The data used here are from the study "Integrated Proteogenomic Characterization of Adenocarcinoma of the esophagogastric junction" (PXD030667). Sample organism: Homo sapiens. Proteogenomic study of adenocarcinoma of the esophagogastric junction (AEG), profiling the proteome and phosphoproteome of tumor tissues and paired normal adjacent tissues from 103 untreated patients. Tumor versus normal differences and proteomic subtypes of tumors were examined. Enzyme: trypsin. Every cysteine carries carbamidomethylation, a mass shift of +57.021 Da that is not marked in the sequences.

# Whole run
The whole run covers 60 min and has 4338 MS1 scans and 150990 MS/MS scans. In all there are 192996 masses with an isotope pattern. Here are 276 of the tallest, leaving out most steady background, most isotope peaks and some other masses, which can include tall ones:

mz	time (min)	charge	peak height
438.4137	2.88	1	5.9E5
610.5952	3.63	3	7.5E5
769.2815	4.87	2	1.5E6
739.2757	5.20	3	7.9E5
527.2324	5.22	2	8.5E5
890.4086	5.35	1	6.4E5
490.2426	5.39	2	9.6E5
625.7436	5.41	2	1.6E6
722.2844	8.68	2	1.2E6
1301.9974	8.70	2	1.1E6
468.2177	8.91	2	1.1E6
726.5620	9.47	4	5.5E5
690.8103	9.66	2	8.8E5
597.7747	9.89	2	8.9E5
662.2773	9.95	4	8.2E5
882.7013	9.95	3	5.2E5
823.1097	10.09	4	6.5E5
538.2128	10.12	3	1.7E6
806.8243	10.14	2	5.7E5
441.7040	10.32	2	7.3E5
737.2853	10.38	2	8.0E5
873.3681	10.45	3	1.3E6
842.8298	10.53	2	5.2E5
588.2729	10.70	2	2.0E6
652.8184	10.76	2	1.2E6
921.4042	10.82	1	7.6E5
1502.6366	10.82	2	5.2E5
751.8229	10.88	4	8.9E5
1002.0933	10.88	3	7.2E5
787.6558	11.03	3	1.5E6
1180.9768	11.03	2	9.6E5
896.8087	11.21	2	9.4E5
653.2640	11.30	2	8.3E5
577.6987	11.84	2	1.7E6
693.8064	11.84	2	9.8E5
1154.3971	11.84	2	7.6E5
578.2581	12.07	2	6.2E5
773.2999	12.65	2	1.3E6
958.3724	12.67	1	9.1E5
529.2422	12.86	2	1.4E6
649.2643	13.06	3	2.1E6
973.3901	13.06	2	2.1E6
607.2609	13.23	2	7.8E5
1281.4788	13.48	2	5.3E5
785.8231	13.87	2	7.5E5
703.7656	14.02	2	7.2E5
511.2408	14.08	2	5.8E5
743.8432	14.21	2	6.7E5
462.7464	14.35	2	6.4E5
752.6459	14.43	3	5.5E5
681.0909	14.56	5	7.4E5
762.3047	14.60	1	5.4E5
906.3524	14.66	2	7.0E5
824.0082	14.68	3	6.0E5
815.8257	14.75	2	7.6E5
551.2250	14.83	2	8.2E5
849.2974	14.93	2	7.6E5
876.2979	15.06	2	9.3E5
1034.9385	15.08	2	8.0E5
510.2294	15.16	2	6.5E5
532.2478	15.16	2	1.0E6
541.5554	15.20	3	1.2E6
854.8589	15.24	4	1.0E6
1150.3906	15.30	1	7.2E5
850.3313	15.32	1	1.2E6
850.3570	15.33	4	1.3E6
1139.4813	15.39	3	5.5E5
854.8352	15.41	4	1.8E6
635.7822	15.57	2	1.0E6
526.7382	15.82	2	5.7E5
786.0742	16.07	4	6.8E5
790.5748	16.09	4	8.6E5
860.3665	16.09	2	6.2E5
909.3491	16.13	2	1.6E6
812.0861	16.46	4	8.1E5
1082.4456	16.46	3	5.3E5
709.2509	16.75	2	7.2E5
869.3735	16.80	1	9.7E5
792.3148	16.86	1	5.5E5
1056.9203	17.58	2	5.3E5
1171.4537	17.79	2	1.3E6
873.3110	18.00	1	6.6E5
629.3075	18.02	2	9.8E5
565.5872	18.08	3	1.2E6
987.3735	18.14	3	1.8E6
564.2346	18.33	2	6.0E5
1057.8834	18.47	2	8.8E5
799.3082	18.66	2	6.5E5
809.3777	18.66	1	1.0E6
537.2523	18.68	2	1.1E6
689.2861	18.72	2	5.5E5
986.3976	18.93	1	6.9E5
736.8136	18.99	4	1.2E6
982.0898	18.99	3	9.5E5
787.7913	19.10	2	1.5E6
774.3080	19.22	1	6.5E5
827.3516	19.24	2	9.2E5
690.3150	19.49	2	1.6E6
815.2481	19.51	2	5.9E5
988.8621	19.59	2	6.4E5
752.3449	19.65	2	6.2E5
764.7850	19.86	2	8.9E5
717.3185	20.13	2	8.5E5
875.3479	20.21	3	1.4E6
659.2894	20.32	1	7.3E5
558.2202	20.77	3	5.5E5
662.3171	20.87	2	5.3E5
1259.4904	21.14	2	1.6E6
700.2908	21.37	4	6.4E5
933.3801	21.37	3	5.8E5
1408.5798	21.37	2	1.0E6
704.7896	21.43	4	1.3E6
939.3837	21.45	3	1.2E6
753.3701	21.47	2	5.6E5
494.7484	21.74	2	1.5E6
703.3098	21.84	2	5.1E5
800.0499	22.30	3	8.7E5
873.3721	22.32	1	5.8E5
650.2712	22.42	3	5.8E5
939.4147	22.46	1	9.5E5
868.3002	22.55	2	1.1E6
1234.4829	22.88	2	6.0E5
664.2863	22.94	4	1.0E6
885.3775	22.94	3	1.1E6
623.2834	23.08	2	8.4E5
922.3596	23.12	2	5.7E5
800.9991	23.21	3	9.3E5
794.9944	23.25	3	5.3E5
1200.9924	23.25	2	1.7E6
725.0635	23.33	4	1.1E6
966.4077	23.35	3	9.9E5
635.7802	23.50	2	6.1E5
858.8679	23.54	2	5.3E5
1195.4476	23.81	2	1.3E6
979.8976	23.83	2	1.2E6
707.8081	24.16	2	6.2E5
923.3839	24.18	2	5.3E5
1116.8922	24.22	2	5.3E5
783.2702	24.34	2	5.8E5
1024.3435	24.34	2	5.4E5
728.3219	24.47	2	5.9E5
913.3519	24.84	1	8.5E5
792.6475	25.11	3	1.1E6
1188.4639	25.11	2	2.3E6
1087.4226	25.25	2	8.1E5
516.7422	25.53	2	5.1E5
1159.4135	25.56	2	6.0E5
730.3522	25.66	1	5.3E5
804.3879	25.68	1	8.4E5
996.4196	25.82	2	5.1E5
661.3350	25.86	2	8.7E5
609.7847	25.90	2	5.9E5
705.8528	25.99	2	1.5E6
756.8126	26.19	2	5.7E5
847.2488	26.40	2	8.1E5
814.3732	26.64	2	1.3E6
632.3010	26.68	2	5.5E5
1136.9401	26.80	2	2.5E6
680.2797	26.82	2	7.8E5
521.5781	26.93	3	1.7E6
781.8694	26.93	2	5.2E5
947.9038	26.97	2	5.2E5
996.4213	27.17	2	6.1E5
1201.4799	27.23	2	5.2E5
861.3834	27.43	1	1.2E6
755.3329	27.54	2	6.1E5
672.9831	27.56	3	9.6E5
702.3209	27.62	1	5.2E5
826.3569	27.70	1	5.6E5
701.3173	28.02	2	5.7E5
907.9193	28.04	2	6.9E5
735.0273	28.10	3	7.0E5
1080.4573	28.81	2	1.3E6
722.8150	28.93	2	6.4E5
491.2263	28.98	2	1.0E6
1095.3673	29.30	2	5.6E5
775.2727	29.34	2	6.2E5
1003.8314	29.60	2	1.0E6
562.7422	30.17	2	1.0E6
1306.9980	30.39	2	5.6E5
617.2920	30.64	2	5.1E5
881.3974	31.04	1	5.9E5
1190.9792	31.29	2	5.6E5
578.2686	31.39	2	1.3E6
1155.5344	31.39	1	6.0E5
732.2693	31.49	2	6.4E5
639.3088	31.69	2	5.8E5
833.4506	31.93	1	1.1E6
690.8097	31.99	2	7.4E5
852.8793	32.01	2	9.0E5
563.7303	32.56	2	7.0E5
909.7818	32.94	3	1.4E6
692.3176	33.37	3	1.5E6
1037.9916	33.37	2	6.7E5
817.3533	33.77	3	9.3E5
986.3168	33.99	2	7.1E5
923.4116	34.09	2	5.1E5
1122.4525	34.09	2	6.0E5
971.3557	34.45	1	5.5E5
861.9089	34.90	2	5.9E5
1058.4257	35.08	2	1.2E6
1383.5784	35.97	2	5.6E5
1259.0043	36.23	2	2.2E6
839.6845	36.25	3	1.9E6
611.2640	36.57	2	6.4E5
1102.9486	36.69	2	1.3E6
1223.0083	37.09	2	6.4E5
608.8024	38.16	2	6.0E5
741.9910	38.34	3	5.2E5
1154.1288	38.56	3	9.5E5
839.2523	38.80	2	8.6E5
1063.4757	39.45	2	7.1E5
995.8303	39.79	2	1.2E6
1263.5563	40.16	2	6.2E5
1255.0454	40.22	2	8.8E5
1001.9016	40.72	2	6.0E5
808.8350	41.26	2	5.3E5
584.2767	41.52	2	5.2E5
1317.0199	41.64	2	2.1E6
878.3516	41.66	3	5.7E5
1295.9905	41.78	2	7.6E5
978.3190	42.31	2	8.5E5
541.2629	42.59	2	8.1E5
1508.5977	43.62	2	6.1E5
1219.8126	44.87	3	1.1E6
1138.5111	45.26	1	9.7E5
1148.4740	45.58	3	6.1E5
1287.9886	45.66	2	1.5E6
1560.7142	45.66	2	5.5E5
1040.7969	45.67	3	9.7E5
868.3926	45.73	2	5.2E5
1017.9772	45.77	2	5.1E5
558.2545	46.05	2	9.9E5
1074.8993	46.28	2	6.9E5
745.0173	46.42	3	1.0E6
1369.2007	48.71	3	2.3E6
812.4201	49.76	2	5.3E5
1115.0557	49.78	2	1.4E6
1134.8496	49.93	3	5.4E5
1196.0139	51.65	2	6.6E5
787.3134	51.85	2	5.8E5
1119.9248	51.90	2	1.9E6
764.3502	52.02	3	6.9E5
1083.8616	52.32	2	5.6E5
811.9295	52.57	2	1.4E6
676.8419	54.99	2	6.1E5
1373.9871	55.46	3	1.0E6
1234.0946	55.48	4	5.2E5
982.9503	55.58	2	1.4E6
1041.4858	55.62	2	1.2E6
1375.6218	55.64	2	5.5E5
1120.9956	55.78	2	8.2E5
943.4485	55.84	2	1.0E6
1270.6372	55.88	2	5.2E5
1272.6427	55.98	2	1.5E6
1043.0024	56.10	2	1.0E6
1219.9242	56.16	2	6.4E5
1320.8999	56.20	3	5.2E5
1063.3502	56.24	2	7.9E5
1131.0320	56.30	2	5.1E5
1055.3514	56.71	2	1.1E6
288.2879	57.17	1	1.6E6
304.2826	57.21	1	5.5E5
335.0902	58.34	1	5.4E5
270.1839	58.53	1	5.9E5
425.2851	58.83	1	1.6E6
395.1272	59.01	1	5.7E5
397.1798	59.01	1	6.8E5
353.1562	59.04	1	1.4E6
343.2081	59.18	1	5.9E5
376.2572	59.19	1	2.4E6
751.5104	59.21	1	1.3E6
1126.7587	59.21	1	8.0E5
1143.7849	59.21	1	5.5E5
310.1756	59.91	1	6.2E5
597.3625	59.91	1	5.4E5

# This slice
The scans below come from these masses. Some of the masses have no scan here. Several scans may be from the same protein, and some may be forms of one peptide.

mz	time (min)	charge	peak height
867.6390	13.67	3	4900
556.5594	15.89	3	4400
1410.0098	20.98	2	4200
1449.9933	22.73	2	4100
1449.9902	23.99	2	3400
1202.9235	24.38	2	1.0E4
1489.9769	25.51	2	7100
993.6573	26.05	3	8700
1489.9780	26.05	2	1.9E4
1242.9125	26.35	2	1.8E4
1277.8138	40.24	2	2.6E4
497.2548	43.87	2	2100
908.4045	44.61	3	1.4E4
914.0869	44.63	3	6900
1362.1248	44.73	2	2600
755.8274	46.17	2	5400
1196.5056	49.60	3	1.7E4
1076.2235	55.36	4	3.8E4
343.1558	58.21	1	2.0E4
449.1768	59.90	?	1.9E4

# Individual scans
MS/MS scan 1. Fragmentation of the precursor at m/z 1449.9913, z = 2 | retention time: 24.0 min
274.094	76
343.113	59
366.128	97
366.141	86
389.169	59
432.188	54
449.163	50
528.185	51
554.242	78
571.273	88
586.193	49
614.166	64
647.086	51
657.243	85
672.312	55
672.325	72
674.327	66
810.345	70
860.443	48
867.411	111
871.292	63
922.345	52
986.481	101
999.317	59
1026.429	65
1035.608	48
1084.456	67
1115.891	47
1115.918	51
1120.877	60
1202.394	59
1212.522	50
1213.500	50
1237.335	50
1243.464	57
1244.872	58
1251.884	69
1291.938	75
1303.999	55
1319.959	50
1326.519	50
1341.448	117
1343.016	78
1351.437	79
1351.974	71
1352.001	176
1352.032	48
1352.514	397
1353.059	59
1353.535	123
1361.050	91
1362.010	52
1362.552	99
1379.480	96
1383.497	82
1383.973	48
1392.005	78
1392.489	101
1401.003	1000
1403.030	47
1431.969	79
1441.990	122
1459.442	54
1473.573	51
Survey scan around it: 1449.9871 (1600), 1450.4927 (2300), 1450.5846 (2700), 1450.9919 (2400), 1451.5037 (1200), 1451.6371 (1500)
Candidate: AFGESS[Phospho]TES[Phospho]DEEEEEGCGHTHCVR
Match confidence: 0.30
Not ruled out: AFGES[Phospho]STES[Phospho]DEEEEEGCGHTHCVR (prob. 0.20); AFGES[Phospho]S[Phospho]TESDEEEEEGCGHTHCVR (prob. 0.15); AFGESS[Phospho]T[Phospho]ESDEEEEEGCGHTHCVR (prob. 0.10)
Localization is not certain.
Peaks accounted for (first sequence):
* 1401.003 = precursor-H3PO4++
* 571.273 = y4
* 554.242 = y4-NH3
* 1291.938 = y22-H3PO4++
* 672.325 = y5
* 1026.429 = y8
* 871.292 = b8-H2O
* 1120.877 = y18++
* 1202.394 = b11-H3PO4
* 922.345 = y15++
* 1212.522 = y10
* 1115.891 = b20-H3PO4++

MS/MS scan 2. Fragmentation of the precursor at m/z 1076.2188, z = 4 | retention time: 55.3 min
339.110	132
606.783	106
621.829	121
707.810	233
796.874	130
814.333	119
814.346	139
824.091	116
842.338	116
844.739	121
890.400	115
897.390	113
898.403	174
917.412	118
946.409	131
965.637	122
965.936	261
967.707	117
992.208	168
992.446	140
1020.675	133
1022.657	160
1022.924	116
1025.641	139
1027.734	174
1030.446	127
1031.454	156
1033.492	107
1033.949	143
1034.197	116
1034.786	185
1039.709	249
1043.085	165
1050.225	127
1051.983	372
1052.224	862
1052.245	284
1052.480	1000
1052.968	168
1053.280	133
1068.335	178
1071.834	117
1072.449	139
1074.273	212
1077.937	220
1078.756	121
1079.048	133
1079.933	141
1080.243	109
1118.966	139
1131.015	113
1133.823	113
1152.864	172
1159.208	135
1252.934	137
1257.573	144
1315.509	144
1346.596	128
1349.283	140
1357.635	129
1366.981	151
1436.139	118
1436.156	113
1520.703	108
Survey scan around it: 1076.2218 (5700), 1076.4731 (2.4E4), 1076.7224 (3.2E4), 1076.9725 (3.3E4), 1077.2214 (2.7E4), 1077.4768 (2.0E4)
Candidate: no peptide assigned

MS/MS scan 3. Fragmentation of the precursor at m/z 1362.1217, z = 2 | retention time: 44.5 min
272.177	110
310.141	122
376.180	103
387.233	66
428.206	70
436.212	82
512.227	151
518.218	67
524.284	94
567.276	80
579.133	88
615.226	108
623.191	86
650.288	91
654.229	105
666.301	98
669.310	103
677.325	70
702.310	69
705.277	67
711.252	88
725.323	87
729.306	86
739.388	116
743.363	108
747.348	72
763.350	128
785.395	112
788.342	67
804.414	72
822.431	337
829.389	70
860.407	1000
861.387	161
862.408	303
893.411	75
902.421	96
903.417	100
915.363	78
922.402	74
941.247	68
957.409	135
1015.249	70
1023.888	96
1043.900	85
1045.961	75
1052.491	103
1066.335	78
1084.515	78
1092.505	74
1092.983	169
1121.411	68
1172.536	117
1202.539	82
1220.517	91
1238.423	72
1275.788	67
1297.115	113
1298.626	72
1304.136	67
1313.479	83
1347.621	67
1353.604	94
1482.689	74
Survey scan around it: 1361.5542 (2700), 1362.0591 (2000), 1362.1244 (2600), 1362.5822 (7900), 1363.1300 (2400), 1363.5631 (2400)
Candidate: ATLGPTPTT[Phospho]PPQPPDPSQPPPGPMQH
Match confidence: 0.80
Not ruled out: none found
Peaks accounted for:
* 860.407 = y8
* 822.431 = b9-H3PO4
* 512.227 = y4
* 763.350 = y7
* 1172.536 = y11
* 739.388 = b8
* 666.301 = y6
* 902.421 = y17++
* 1353.604 = precursor-NH3++
* 893.411 = y17-H2O++

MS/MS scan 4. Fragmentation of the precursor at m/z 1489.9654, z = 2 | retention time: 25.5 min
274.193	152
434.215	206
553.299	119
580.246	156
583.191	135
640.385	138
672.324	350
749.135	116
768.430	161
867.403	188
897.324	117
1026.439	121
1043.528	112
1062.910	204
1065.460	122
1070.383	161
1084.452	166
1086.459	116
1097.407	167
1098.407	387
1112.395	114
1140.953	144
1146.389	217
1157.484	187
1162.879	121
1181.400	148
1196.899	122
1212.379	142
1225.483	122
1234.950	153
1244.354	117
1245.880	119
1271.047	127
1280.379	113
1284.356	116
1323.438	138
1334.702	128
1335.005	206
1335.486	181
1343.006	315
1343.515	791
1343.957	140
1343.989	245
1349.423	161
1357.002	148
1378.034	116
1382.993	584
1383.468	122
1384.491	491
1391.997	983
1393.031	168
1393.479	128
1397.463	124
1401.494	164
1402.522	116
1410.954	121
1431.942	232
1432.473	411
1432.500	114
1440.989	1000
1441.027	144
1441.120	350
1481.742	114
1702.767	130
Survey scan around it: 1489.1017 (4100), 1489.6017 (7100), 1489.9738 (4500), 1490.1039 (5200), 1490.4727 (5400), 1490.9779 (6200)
Candidate: AFGES[Phospho]S[Phospho]TES[Phospho]DEEEEEGCGHTHCVR
Match confidence: 0.20
Not ruled out: AFGES[Phospho]ST[Phospho]ES[Phospho]DEEEEEGCGHTHCVR (prob. 0.05); AFGESS[Phospho]T[Phospho]ES[Phospho]DEEEEEGCGHTHCVR (prob. 0.05)
Localization is not certain.
Peaks accounted for (first sequence):
* 1440.989 = precursor-H3PO4++
* 672.324 = y5
* 434.215 = y3
* 1070.383 = y17++
* 274.193 = y2
* 1065.460 = y9-H2O
* 1026.439 = y8
* 1112.395 = y18-NH3++

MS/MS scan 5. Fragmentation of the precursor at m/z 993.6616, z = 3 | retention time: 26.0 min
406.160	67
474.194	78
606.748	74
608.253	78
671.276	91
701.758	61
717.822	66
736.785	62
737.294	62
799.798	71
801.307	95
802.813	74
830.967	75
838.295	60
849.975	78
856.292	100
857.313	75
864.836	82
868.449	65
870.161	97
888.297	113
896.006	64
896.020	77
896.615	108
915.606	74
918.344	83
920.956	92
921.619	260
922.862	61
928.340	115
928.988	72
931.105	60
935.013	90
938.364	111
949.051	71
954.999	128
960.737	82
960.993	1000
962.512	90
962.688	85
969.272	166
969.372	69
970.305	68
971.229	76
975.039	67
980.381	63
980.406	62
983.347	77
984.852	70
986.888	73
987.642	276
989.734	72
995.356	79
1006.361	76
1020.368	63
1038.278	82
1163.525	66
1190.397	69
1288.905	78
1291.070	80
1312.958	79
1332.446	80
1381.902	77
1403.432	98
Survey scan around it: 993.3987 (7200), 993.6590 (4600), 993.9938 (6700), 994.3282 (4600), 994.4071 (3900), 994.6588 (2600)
Candidate: AFGES[Phospho]S[Phospho]TES[Phospho]DEEEEEGCGHTHCVR
Match confidence: 0.35
Not ruled out: AFGES[Phospho]ST[Phospho]ES[Phospho]DEEEEEGCGHTHCVR (prob. 0.15); AFGES[Phospho]S[Phospho]T[Phospho]ESDEEEEEGCGHTHCVR (prob. 0.10); AFGESS[Phospho]T[Phospho]ES[Phospho]DEEEEEGCGHTHCVR (prob. 0.05)
Localization is not certain.
Peaks accounted for (first sequence):
* 960.993 = precursor-H3PO4+++
* 987.642 = precursor-H2O+++
* 969.272 = b8
* 920.956 = y22+++
* 671.276 = y11++
* 864.836 = y14++
* 1038.278 = b9-H3PO4
* 474.194 = b5-H3PO4
* 606.748 = y10++

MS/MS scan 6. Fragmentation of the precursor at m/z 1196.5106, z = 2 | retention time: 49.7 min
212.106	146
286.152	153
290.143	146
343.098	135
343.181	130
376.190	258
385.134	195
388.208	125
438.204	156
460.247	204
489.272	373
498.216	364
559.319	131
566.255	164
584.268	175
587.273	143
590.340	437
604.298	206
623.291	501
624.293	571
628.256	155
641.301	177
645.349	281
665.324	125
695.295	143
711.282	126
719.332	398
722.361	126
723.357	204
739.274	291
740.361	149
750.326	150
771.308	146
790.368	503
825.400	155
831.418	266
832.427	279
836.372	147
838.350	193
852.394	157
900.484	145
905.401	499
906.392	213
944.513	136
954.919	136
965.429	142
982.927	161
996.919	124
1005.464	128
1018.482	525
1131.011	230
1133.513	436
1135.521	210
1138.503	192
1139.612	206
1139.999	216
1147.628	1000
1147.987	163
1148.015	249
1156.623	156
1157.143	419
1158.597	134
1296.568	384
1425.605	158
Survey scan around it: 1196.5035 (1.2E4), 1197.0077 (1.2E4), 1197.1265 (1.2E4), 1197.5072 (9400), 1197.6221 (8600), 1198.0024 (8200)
Candidate: VWTS[Phospho]GQVEEYDLDADDINSR
Match confidence: 0.65
Not ruled out: VWT[Phospho]SGQVEEYDLDADDINSR (prob. 0.35)
Localization is not certain.
Peaks accounted for (first sequence):
* 1018.482 = y9
* 790.368 = y7
* 905.401 = y8
* 1133.513 = y10
* 719.332 = y6
* 1296.568 = y11
* 489.272 = y4
* 739.274 = b6
* 376.190 = y3
* 604.298 = y5
* 838.350 = b7
* 641.301 = b6-H3PO4
* 1425.605 = y12
* 286.152 = b2
* 740.361 = b7-H3PO4
* 587.273 = y5-NH3
* 711.282 = a6

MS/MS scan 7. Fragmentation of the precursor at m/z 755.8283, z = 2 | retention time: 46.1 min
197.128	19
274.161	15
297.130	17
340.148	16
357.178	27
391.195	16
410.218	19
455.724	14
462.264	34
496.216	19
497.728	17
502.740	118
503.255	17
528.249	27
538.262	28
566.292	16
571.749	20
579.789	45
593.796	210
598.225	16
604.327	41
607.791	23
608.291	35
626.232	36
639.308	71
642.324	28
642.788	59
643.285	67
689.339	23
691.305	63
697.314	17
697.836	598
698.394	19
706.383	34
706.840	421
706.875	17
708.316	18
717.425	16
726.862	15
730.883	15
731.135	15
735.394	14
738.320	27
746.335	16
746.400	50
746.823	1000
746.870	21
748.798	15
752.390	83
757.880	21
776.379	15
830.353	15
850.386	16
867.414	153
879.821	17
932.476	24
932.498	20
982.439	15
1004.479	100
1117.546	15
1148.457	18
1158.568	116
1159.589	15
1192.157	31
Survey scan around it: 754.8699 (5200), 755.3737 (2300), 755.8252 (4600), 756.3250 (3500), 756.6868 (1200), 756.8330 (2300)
Candidate: EPS[Phospho]LHDLTEFSR
Match confidence: 0.99
Not ruled out: none found
Peaks accounted for:
* 746.823 = precursor-H2O++
* 706.840 = precursor-H3PO4++
* 593.796 = y10-H3PO4++
* 867.414 = y7
* 502.740 = y8++
* 1004.479 = y8
* 752.390 = y6
* 639.308 = y5
* 643.285 = y10++ 13C
* 691.305 = y11++
* 642.788 = y10++
* 626.232 = b5-H2O
* 538.262 = y4
* 642.324 = y11-H3PO4++
* 850.386 = y7-NH3
* 1117.546 = y9

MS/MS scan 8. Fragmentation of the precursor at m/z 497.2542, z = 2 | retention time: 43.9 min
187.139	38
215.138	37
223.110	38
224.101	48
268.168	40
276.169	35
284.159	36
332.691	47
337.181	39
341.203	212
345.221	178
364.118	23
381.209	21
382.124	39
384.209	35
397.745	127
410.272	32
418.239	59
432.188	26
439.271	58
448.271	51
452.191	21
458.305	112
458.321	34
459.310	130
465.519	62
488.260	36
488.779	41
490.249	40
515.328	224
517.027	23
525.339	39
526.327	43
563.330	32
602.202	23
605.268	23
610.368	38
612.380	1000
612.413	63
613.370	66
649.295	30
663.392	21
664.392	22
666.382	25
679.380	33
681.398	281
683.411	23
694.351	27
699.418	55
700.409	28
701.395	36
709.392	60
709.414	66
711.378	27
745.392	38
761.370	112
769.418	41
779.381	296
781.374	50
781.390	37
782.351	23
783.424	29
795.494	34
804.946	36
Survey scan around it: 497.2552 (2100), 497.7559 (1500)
Candidate: TLS[Phospho]PGILGR
Match confidence: 0.99
Not ruled out: none found
Peaks accounted for:
* 612.380 = y6
* 779.381 = y7
* 681.398 = y7-H3PO4
* 515.328 = y5
* 341.203 = y7-H3PO4++
* 345.221 = y3
* 397.745 = y8-H3PO4++
* 458.305 = y4
* 761.370 = y7-H2O
* 448.271 = precursor-H3PO4++
* 215.138 = b2
* 284.159 = b3-H3PO4
* 488.260 = precursor-H2O++
* 649.295 = b6
* 664.392 = b7-H3PO4
* 381.209 = b4-H3PO4

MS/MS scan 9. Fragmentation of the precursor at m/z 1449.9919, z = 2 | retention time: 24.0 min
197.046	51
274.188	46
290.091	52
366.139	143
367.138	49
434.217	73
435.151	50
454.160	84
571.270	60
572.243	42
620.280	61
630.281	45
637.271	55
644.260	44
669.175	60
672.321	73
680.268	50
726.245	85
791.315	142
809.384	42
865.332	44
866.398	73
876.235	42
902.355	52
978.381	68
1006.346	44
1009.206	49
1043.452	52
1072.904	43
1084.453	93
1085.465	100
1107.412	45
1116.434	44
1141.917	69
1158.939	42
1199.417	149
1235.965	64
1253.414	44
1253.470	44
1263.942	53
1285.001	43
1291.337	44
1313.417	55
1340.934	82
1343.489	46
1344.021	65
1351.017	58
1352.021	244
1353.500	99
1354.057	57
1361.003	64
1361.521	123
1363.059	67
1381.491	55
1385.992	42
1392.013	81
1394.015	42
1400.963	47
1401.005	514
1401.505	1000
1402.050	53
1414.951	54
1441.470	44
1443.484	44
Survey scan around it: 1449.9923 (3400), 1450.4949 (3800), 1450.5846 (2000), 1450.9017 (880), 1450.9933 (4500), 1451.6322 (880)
Candidate: AFGES[Phospho]STES[Phospho]DEEEEEGCGHTHCVR
Match confidence: 0.30
Not ruled out: AFGESS[Phospho]TES[Phospho]DEEEEEGCGHTHCVR (prob. 0.30); AFGESST[Phospho]ES[Phospho]DEEEEEGCGHTHCVR (prob. 0.15); AFGES[Phospho]S[Phospho]TESDEEEEEGCGHTHCVR (prob. 0.05)
Localization is not certain.
Peaks accounted for (first sequence):
* 1401.505 = precursor-H3PO4++ 13C
* 1401.005 = precursor-H3PO4++
* 791.315 = b8-H3PO4
* 1340.934 = y22++
* 434.217 = y3
* 672.321 = y5
* 866.398 = y7
* 571.270 = y4
* 1313.417 = b22++
* 274.188 = y2
* 1441.470 = precursor-NH3++
* 809.384 = y6

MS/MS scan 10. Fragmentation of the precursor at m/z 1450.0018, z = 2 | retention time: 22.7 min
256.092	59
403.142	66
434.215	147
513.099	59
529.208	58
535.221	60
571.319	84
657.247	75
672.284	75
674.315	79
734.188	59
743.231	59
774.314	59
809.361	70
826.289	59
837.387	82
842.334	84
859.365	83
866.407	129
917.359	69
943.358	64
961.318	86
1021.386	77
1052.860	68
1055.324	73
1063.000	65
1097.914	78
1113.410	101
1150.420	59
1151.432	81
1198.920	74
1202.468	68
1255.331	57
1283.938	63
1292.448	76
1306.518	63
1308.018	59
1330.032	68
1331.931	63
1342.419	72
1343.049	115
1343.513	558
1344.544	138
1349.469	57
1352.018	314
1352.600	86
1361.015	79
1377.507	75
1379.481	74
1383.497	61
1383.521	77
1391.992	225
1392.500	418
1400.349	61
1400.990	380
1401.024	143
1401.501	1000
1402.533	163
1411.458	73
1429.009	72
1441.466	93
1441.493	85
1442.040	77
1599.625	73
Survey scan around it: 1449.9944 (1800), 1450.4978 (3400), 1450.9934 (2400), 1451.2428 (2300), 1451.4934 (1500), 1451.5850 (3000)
Candidate: AFGES[Phospho]STES[Phospho]DEEEEEGCGHTHCVR
Match confidence: 0.20
Not ruled out: AFGESS[Phospho]TES[Phospho]DEEEEEGCGHTHCVR (prob. 0.20); AFGESST[Phospho]ES[Phospho]DEEEEEGCGHTHCVR (prob. 0.10)
Localization is not certain.
Peaks accounted for (first sequence):
* 434.215 = y3
* 1401.024 = precursor-H3PO4++
* 866.407 = y7
* 1441.493 = precursor-NH3++
* 1021.386 = y17-H3PO4++
* 1198.920 = y20-H3PO4++
* 1599.625 = y13
* 1331.931 = y22-H2O++

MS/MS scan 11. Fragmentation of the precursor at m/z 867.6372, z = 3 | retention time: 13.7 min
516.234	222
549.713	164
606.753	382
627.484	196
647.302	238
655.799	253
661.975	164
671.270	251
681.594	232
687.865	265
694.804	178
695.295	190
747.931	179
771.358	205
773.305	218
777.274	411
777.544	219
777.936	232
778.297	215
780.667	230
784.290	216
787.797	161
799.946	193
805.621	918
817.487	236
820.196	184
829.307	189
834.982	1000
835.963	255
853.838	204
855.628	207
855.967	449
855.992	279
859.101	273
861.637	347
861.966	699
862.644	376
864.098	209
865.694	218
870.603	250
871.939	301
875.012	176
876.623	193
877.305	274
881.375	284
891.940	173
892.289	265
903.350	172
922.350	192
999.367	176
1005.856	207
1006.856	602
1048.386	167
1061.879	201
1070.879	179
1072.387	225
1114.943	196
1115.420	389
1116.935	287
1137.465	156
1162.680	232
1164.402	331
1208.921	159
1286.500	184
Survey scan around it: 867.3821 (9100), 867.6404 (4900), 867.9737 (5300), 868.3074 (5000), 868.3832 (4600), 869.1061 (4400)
Candidate: GESSTES[Phospho]DEEEEEGCGHTHCVR
Match confidence: 0.45
Not ruled out: none found
Peaks accounted for:
* 834.982 = precursor-H3PO4+++
* 805.621 = y20+++
* 861.966 = precursor-NH3+++
* 1115.420 = y19-H3PO4++
* 606.753 = y10++
* 861.637 = precursor-H2O+++
* 1164.402 = y19++
* 671.270 = y11++
* 1005.856 = y16++
* 1061.879 = y17-NH3++
* 922.350 = y15++

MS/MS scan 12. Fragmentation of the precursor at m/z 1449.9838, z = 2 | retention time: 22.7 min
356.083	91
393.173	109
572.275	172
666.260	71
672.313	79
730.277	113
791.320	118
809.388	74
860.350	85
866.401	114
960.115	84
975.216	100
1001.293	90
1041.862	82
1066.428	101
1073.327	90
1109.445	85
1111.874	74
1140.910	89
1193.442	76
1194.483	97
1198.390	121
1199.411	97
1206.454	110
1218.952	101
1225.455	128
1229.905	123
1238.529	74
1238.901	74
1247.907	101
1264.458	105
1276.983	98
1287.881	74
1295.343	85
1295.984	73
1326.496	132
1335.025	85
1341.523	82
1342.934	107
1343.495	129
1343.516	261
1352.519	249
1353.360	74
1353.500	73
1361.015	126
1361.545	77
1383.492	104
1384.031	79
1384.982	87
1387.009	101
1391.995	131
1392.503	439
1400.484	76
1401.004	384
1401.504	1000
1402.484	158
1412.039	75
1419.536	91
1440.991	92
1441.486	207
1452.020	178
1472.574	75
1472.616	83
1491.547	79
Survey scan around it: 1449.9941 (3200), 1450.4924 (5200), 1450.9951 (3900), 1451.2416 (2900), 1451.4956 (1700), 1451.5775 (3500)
Candidate: AFGESST[Phospho]ES[Phospho]DEEEEEGCGHTHCVR
Match confidence: 0.30
Not ruled out: AFGESS[Phospho]TES[Phospho]DEEEEEGCGHTHCVR (prob. 0.25); AFGES[Phospho]STES[Phospho]DEEEEEGCGHTHCVR (prob. 0.25); AFGES[Phospho]S[Phospho]TESDEEEEEGCGHTHCVR (prob. 0.05)
Localization is not certain.
Peaks accounted for (first sequence):
* 1401.504 = precursor-H3PO4++ 13C
* 1401.004 = precursor-H3PO4++
* 1441.486 = precursor-NH3++
* 791.320 = b8-H3PO4
* 866.401 = y7
* 1066.428 = y9-NH3
* 1247.907 = y20++
* 1194.483 = y10-H2O
* 1440.991 = precursor-H2O++
* 356.083 = internal-SST[Phospho]
* 1073.327 = b10-H3PO4
* 1341.523 = y11
* 672.313 = y5
* 809.388 = y6
* 1111.874 = y18-H3PO4++
* 1238.901 = y20-H2O++

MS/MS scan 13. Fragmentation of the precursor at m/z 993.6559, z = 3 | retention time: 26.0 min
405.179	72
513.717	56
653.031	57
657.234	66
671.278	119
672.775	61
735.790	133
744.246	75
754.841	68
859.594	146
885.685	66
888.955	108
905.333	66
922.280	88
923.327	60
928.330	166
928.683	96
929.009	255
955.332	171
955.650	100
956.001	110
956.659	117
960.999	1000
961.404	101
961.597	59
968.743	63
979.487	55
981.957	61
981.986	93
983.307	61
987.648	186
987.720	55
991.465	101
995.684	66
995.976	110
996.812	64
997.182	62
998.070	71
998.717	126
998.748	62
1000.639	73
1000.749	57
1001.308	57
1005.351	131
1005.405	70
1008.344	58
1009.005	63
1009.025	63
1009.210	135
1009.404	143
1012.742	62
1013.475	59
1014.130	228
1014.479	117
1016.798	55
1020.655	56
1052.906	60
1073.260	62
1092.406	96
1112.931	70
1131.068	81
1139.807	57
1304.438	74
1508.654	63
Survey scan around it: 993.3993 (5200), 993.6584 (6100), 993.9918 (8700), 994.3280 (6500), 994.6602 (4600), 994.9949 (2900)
Candidate: AFGES[Phospho]S[Phospho]TES[Phospho]DEEEEEGCGHTHCVR
Match confidence: 0.20
Not ruled out: AFGESS[Phospho]T[Phospho]ES[Phospho]DEEEEEGCGHTHCVR (prob. 0.10); AFGES[Phospho]ST[Phospho]ES[Phospho]DEEEEEGCGHTHCVR (prob. 0.10); AFGES[Phospho]S[Phospho]T[Phospho]ESDEEEEEGCGHTHCVR (prob. 0.10)
Localization is not certain.
Peaks accounted for (first sequence):
* 960.999 = precursor-H3PO4+++
* 987.648 = precursor-H2O+++
* 1009.404 = y8-NH3
* 735.790 = y12++
* 671.278 = y11++
* 405.179 = b4
* 513.717 = y8++

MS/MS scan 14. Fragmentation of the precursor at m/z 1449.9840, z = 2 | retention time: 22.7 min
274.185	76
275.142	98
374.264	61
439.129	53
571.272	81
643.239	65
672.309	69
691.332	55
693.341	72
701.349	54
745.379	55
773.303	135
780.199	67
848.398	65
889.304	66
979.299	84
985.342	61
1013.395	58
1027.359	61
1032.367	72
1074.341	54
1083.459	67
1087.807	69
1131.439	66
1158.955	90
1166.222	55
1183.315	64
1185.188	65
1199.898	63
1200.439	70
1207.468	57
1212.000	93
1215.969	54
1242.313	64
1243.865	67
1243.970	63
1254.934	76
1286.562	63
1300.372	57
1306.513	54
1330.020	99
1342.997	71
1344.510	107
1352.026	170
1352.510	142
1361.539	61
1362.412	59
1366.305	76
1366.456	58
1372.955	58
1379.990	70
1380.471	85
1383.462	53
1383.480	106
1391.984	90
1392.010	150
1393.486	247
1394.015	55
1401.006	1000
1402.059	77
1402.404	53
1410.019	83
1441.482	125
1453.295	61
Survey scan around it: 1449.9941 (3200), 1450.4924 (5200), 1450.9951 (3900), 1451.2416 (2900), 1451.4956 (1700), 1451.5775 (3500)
Candidate: AFGES[Phospho]STES[Phospho]DEEEEEGCGHTHCVR
Match confidence: 0.15
Not ruled out: AFGESS[Phospho]TES[Phospho]DEEEEEGCGHTHCVR (prob. 0.15); AFGES[Phospho]S[Phospho]TESDEEEEEGCGHTHCVR (prob. 0.10); AFGESST[Phospho]ES[Phospho]DEEEEEGCGHTHCVR (prob. 0.05)
Localization is not certain.
Peaks accounted for (first sequence):
* 1401.006 = precursor-H3PO4++
* 1441.482 = precursor-NH3++
* 571.272 = y4
* 274.185 = y2
* 1083.459 = y9
* 889.304 = b8
* 848.398 = y7-H2O
* 1300.372 = b11

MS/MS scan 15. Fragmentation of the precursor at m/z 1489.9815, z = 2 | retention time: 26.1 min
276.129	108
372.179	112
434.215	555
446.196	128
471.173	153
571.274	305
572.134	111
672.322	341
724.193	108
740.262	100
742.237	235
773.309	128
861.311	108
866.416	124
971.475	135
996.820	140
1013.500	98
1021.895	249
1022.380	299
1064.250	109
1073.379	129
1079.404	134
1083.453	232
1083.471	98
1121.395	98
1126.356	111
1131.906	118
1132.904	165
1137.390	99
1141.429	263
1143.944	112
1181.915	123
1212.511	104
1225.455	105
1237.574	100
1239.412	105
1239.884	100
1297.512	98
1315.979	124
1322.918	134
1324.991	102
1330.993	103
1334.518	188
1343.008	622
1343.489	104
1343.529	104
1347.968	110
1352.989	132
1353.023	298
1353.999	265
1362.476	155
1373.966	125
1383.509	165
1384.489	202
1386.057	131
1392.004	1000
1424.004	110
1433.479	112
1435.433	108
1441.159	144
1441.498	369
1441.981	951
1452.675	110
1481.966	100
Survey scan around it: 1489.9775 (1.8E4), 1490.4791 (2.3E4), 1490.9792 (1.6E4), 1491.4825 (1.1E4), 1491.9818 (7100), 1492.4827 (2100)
Candidate: AFGES[Phospho]S[Phospho]TES[Phospho]DEEEEEGCGHTHCVR
Match confidence: 0.40
Not ruled out: AFGESS[Phospho]T[Phospho]ES[Phospho]DEEEEEGCGHTHCVR (prob. 0.25); AFGES[Phospho]ST[Phospho]ES[Phospho]DEEEEEGCGHTHCVR (prob. 0.15); AFGES[Phospho]S[Phospho]T[Phospho]ESDEEEEEGCGHTHCVR (prob. 0.05)
Localization is not certain.
Peaks accounted for (first sequence):
* 434.215 = y3
* 672.322 = y5
* 571.274 = y4
* 742.237 = b7-H3PO4
* 1083.453 = y9
* 866.416 = y7
* 276.129 = b3
* 1212.511 = y10

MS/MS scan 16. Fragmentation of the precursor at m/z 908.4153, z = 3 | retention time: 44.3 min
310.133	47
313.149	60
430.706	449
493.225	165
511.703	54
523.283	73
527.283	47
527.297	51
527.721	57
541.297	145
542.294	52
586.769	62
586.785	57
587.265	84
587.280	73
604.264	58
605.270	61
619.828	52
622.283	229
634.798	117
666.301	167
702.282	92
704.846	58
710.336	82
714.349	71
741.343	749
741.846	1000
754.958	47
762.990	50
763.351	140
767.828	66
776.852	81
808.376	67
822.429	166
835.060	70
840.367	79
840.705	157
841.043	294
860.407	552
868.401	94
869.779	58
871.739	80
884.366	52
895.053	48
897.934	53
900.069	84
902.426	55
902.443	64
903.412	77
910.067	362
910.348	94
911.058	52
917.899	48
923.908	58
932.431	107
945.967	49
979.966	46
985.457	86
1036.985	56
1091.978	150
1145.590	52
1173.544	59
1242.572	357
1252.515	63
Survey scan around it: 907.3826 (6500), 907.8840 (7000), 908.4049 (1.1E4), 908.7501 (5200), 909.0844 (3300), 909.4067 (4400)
Candidate: ATLGPTPTT[Phospho]PPQPPDPSQPPPGPMQH
Match confidence: 0.75
Not ruled out: ATLGPTPT[Phospho]TPPQPPDPSQPPPGPMQH (prob. 0.10)
Localization is not certain.
Peaks accounted for (first sequence):
* 741.846 = y14++ 13C
* 741.343 = y14++
* 860.407 = y8
* 430.706 = y8++
* 1242.572 = b12
* 622.283 = internal-PPDPSQ
* 666.301 = y6
* 822.429 = b9-H3PO4
* 1091.978 = y20++
* 541.297 = b6
* 763.351 = y7
* 702.282 = internal-PTT[Phospho]PPQ
* 523.283 = b6-H2O
* 313.149 = internal-PSQ
* 902.426 = y17++

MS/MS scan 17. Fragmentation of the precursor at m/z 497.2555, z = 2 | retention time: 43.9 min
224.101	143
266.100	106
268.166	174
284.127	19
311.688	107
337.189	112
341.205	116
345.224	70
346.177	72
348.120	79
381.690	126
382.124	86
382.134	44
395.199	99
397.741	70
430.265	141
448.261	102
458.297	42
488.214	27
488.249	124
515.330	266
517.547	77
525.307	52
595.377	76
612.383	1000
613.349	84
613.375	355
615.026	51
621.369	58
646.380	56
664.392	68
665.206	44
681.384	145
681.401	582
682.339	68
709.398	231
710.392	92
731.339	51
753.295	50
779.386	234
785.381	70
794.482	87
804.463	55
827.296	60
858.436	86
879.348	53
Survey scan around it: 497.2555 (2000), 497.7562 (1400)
Same precursor as scan 8 and at about the same time. Recurring here: scan 8's y3, y5, y6 and y7.
Candidate: TLS[Phospho]PGILGR
Match confidence: 0.99
Not ruled out: none found
Peaks accounted for:
* 612.383 = y6
* 681.401 = y7-H3PO4
* 515.330 = y5
* 779.386 = y7
* 268.166 = internal-PGI
* 488.249 = precursor-H2O++
* 341.205 = y7-H3PO4++
* 794.482 = y8-H3PO4
* 345.224 = y3
* 382.134 = b3

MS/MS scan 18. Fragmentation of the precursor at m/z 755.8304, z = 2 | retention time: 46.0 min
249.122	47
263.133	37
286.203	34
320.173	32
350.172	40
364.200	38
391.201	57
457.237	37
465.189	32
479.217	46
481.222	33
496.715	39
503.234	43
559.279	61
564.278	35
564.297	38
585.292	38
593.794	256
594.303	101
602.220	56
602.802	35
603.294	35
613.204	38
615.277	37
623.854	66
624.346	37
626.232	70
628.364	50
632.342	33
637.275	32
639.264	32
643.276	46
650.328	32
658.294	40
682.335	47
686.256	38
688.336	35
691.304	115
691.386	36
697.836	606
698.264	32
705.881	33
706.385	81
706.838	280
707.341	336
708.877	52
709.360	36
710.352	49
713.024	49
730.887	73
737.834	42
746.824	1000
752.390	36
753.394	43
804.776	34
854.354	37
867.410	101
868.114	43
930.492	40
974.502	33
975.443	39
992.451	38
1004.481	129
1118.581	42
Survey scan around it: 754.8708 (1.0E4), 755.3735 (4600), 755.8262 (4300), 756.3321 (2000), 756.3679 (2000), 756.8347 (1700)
Same precursor as scan 7 and at about the same time. Shared peaks include that scan's y6, y7, y8 and y11++.
Candidate: EPS[Phospho]LHDLTEFSR
Match confidence: 0.99
Not ruled out: none found
Peaks accounted for:
* 746.824 = precursor-H2O++
* 707.341 = precursor-H3PO4++ 13C
* 706.838 = precursor-H3PO4++
* 593.794 = y10-H3PO4++
* 1004.481 = y8
* 691.304 = y11++
* 867.410 = y7
* 626.232 = b5-H2O
* 559.279 = y9++
* 391.201 = y3-H2O
* 752.390 = y6

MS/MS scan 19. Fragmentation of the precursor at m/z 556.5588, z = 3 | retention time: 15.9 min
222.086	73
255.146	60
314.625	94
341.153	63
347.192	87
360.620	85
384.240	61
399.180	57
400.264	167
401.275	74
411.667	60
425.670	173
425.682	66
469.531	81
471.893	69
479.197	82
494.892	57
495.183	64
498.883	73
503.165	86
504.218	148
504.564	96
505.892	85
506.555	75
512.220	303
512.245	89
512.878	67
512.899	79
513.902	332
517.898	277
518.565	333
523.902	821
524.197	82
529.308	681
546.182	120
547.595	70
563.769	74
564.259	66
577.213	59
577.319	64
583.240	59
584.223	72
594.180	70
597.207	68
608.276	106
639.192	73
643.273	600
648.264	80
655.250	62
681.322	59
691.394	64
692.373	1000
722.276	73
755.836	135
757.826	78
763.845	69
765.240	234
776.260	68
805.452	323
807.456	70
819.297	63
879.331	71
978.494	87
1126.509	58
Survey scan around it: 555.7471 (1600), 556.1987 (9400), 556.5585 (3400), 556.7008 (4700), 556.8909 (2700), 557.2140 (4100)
Candidate: S[Phospho]SKCCCIYEKPR
Match confidence: 0.55
Not ruled out: SS[Phospho]KCCCIYEKPR (prob. 0.35)
Localization is not certain.
Peaks accounted for (first sequence):
* 692.373 = y5
* 523.902 = precursor-H3PO4+++
* 529.308 = y4
* 643.273 = y9++
* 805.452 = y6
* 765.240 = b6-H3PO4
* 400.264 = y3
* 594.180 = internal-CCCI
* 255.146 = y2-NH3

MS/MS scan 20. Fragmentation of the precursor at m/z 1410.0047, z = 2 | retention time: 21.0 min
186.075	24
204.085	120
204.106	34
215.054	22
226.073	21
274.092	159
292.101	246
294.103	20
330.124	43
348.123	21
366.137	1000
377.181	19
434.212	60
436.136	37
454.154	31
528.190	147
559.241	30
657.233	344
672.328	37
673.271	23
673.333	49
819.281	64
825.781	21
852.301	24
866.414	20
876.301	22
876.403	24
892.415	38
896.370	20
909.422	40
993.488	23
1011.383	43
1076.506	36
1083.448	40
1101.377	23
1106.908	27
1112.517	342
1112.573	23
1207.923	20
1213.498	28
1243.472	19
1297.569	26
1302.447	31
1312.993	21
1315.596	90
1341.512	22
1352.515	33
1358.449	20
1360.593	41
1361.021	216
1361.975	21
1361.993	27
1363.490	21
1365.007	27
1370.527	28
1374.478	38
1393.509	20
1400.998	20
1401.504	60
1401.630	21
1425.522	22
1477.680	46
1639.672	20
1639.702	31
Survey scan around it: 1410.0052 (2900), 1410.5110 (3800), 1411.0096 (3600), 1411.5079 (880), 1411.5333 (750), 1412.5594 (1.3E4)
Candidate: AFGES[Phospho]STESDEEEEEGCGHTHCVR
Match confidence: 0.25
Not ruled out: AFGESSTES[Phospho]DEEEEEGCGHTHCVR (prob. 0.25); AFGESS[Phospho]TESDEEEEEGCGHTHCVR (prob. 0.25); AFGESST[Phospho]ESDEEEEEGCGHTHCVR (prob. 0.10)
Localization is not certain.
Peaks accounted for (first sequence):
* 1361.021 = precursor-H3PO4++
* 1401.504 = precursor-NH3++
* 434.212 = y3
* 1083.448 = y9
* 1374.478 = y23++
* 672.328 = y5
* 1341.512 = y11
* 866.414 = y7
* 1207.923 = y20++
* 1400.998 = precursor-H2O++

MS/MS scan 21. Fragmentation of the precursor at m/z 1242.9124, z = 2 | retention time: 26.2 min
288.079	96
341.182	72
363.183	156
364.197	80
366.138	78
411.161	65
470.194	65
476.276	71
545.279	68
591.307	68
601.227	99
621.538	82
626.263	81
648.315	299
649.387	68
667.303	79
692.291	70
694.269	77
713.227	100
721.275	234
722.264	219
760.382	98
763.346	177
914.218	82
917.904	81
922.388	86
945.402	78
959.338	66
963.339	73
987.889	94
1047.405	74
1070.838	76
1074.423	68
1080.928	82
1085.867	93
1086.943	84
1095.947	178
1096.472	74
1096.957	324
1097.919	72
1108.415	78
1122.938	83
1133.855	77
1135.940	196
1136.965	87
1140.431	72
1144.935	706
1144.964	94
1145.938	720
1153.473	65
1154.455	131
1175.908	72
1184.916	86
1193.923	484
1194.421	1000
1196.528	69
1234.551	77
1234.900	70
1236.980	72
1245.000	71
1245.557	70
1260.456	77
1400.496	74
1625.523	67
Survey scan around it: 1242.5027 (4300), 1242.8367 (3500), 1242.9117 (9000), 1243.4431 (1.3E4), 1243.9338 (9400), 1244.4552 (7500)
Candidate: FAEDEEKS[Phospho]ENS[Phospho]S[Phospho]EDGDITDK
Match confidence: 0.80
Not ruled out: none found
Peaks accounted for:
* 1194.421 = precursor-H3PO4++ 13C
* 1193.923 = precursor-H3PO4++
* 648.315 = y6
* 721.275 = b6
* 763.346 = y7
* 363.183 = y3
* 1133.855 = y18++
* 476.276 = y4
* 591.307 = y5

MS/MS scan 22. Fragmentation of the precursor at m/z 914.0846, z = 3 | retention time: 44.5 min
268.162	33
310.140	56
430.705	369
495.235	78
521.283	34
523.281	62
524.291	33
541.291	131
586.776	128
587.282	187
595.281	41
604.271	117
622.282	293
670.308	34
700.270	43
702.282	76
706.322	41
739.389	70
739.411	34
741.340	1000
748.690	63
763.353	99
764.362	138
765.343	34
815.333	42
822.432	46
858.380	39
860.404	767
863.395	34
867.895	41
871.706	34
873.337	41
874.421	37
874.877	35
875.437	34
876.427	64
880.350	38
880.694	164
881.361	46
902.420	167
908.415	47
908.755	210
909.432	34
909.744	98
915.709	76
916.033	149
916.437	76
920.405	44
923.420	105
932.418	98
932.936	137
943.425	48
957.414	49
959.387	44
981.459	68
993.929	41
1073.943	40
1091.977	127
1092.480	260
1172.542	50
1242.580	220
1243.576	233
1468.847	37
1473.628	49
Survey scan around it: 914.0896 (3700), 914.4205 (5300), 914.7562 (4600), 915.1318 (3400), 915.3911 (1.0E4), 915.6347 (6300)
Candidate: unassigned

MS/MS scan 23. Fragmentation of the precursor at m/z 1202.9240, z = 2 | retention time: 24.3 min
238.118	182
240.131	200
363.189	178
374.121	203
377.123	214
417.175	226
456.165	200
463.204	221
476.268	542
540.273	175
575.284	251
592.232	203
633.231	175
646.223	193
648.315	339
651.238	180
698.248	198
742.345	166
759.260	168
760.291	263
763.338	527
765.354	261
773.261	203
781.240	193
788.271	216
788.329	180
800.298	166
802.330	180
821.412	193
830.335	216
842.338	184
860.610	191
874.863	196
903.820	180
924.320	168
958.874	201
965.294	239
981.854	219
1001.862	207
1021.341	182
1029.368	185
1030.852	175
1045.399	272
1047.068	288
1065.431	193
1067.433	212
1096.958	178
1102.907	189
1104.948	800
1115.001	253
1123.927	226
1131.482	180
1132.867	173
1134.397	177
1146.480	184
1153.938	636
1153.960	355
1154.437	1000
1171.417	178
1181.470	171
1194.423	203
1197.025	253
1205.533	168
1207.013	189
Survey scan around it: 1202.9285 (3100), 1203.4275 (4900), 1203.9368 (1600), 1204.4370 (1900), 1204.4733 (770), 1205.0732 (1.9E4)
Candidate: FAEDEEKSENS[Phospho]S[Phospho]EDGDITDK
Match confidence: 0.55
Not ruled out: FAEDEEKS[Phospho]ENS[Phospho]SEDGDITDK (prob. 0.20); FAEDEEKS[Phospho]ENSS[Phospho]EDGDITDK (prob. 0.10)
Localization is not certain.
Peaks accounted for (first sequence):
* 1154.437 = precursor-H3PO4++ 13C
* 1153.938 = precursor-H3PO4++
* 476.268 = y4
* 763.338 = y7
* 648.315 = y6
* 965.294 = b16++
* 592.232 = b5
* 1194.423 = precursor-NH3++
* 1065.431 = b9
* 1029.368 = y17++
* 363.189 = y3

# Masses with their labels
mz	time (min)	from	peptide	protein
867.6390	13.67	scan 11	GESSTES[Phospho]DEEEEEGCGHTHCVR (only a guess)	PPP1R11, if the peptide is right
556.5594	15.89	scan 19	S[Phospho]SKCCCIYEKPR (site uncertain)	PPP1R11
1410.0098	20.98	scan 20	AFGES[Phospho]STESDEEEEEGCGHTHCVR (site uncertain)	PPP1R11
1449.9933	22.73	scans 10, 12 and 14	AFGESST[Phospho]ES[Phospho]DEEEEEGCGHTHCVR (site uncertain)	PPP1R11
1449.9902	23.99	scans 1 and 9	AFGES[Phospho]STES[Phospho]DEEEEEGCGHTHCVR (site uncertain)	PPP1R11
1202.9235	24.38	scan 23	FAEDEEKSENS[Phospho]S[Phospho]EDGDITDK (site uncertain)	NOM1
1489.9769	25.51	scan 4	AFGES[Phospho]S[Phospho]TES[Phospho]DEEEEEGCGHTHCVR (only a guess)	PPP1R11, if the peptide is right
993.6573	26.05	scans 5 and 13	AFGES[Phospho]S[Phospho]TES[Phospho]DEEEEEGCGHTHCVR (only a guess)	PPP1R11, if the peptide is right
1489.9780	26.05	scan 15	AFGES[Phospho]S[Phospho]TES[Phospho]DEEEEEGCGHTHCVR (site uncertain)	PPP1R11
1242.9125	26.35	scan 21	FAEDEEKS[Phospho]ENS[Phospho]S[Phospho]EDGDITDK (uncertain)	NOM1, if the peptide is right
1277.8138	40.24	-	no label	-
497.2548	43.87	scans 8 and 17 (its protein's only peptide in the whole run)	TLS[Phospho]PGILGR	DALRD3 (rests on one peptide)
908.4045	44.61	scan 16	ATLGPTPTT[Phospho]PPQPPDPSQPPPGPMQH (site uncertain)	PPP1R11
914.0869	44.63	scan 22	no label	-
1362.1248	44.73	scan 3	ATLGPTPTT[Phospho]PPQPPDPSQPPPGPMQH (uncertain)	PPP1R11, if the peptide is right
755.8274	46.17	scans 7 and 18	EPS[Phospho]LHDLTEFSR	FGF13
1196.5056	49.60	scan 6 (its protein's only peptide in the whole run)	VWTS[Phospho]GQVEEYDLDADDINSR (site uncertain)	AQP1 (rests on one peptide)
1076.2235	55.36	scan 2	no label	-
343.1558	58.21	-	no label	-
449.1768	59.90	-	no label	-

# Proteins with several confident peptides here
- Scans 9, 12, 15, 16, 19 and 20: 3 peptides of E3 ubiquitin-protein ligase PPP1R11 (PPP1R11, O60927). These scans cover residues 57-92 and 101-126 of its 126 residues. Scans 1, 3, 4, 5, 10, 11, 13 and 14 may belong here too.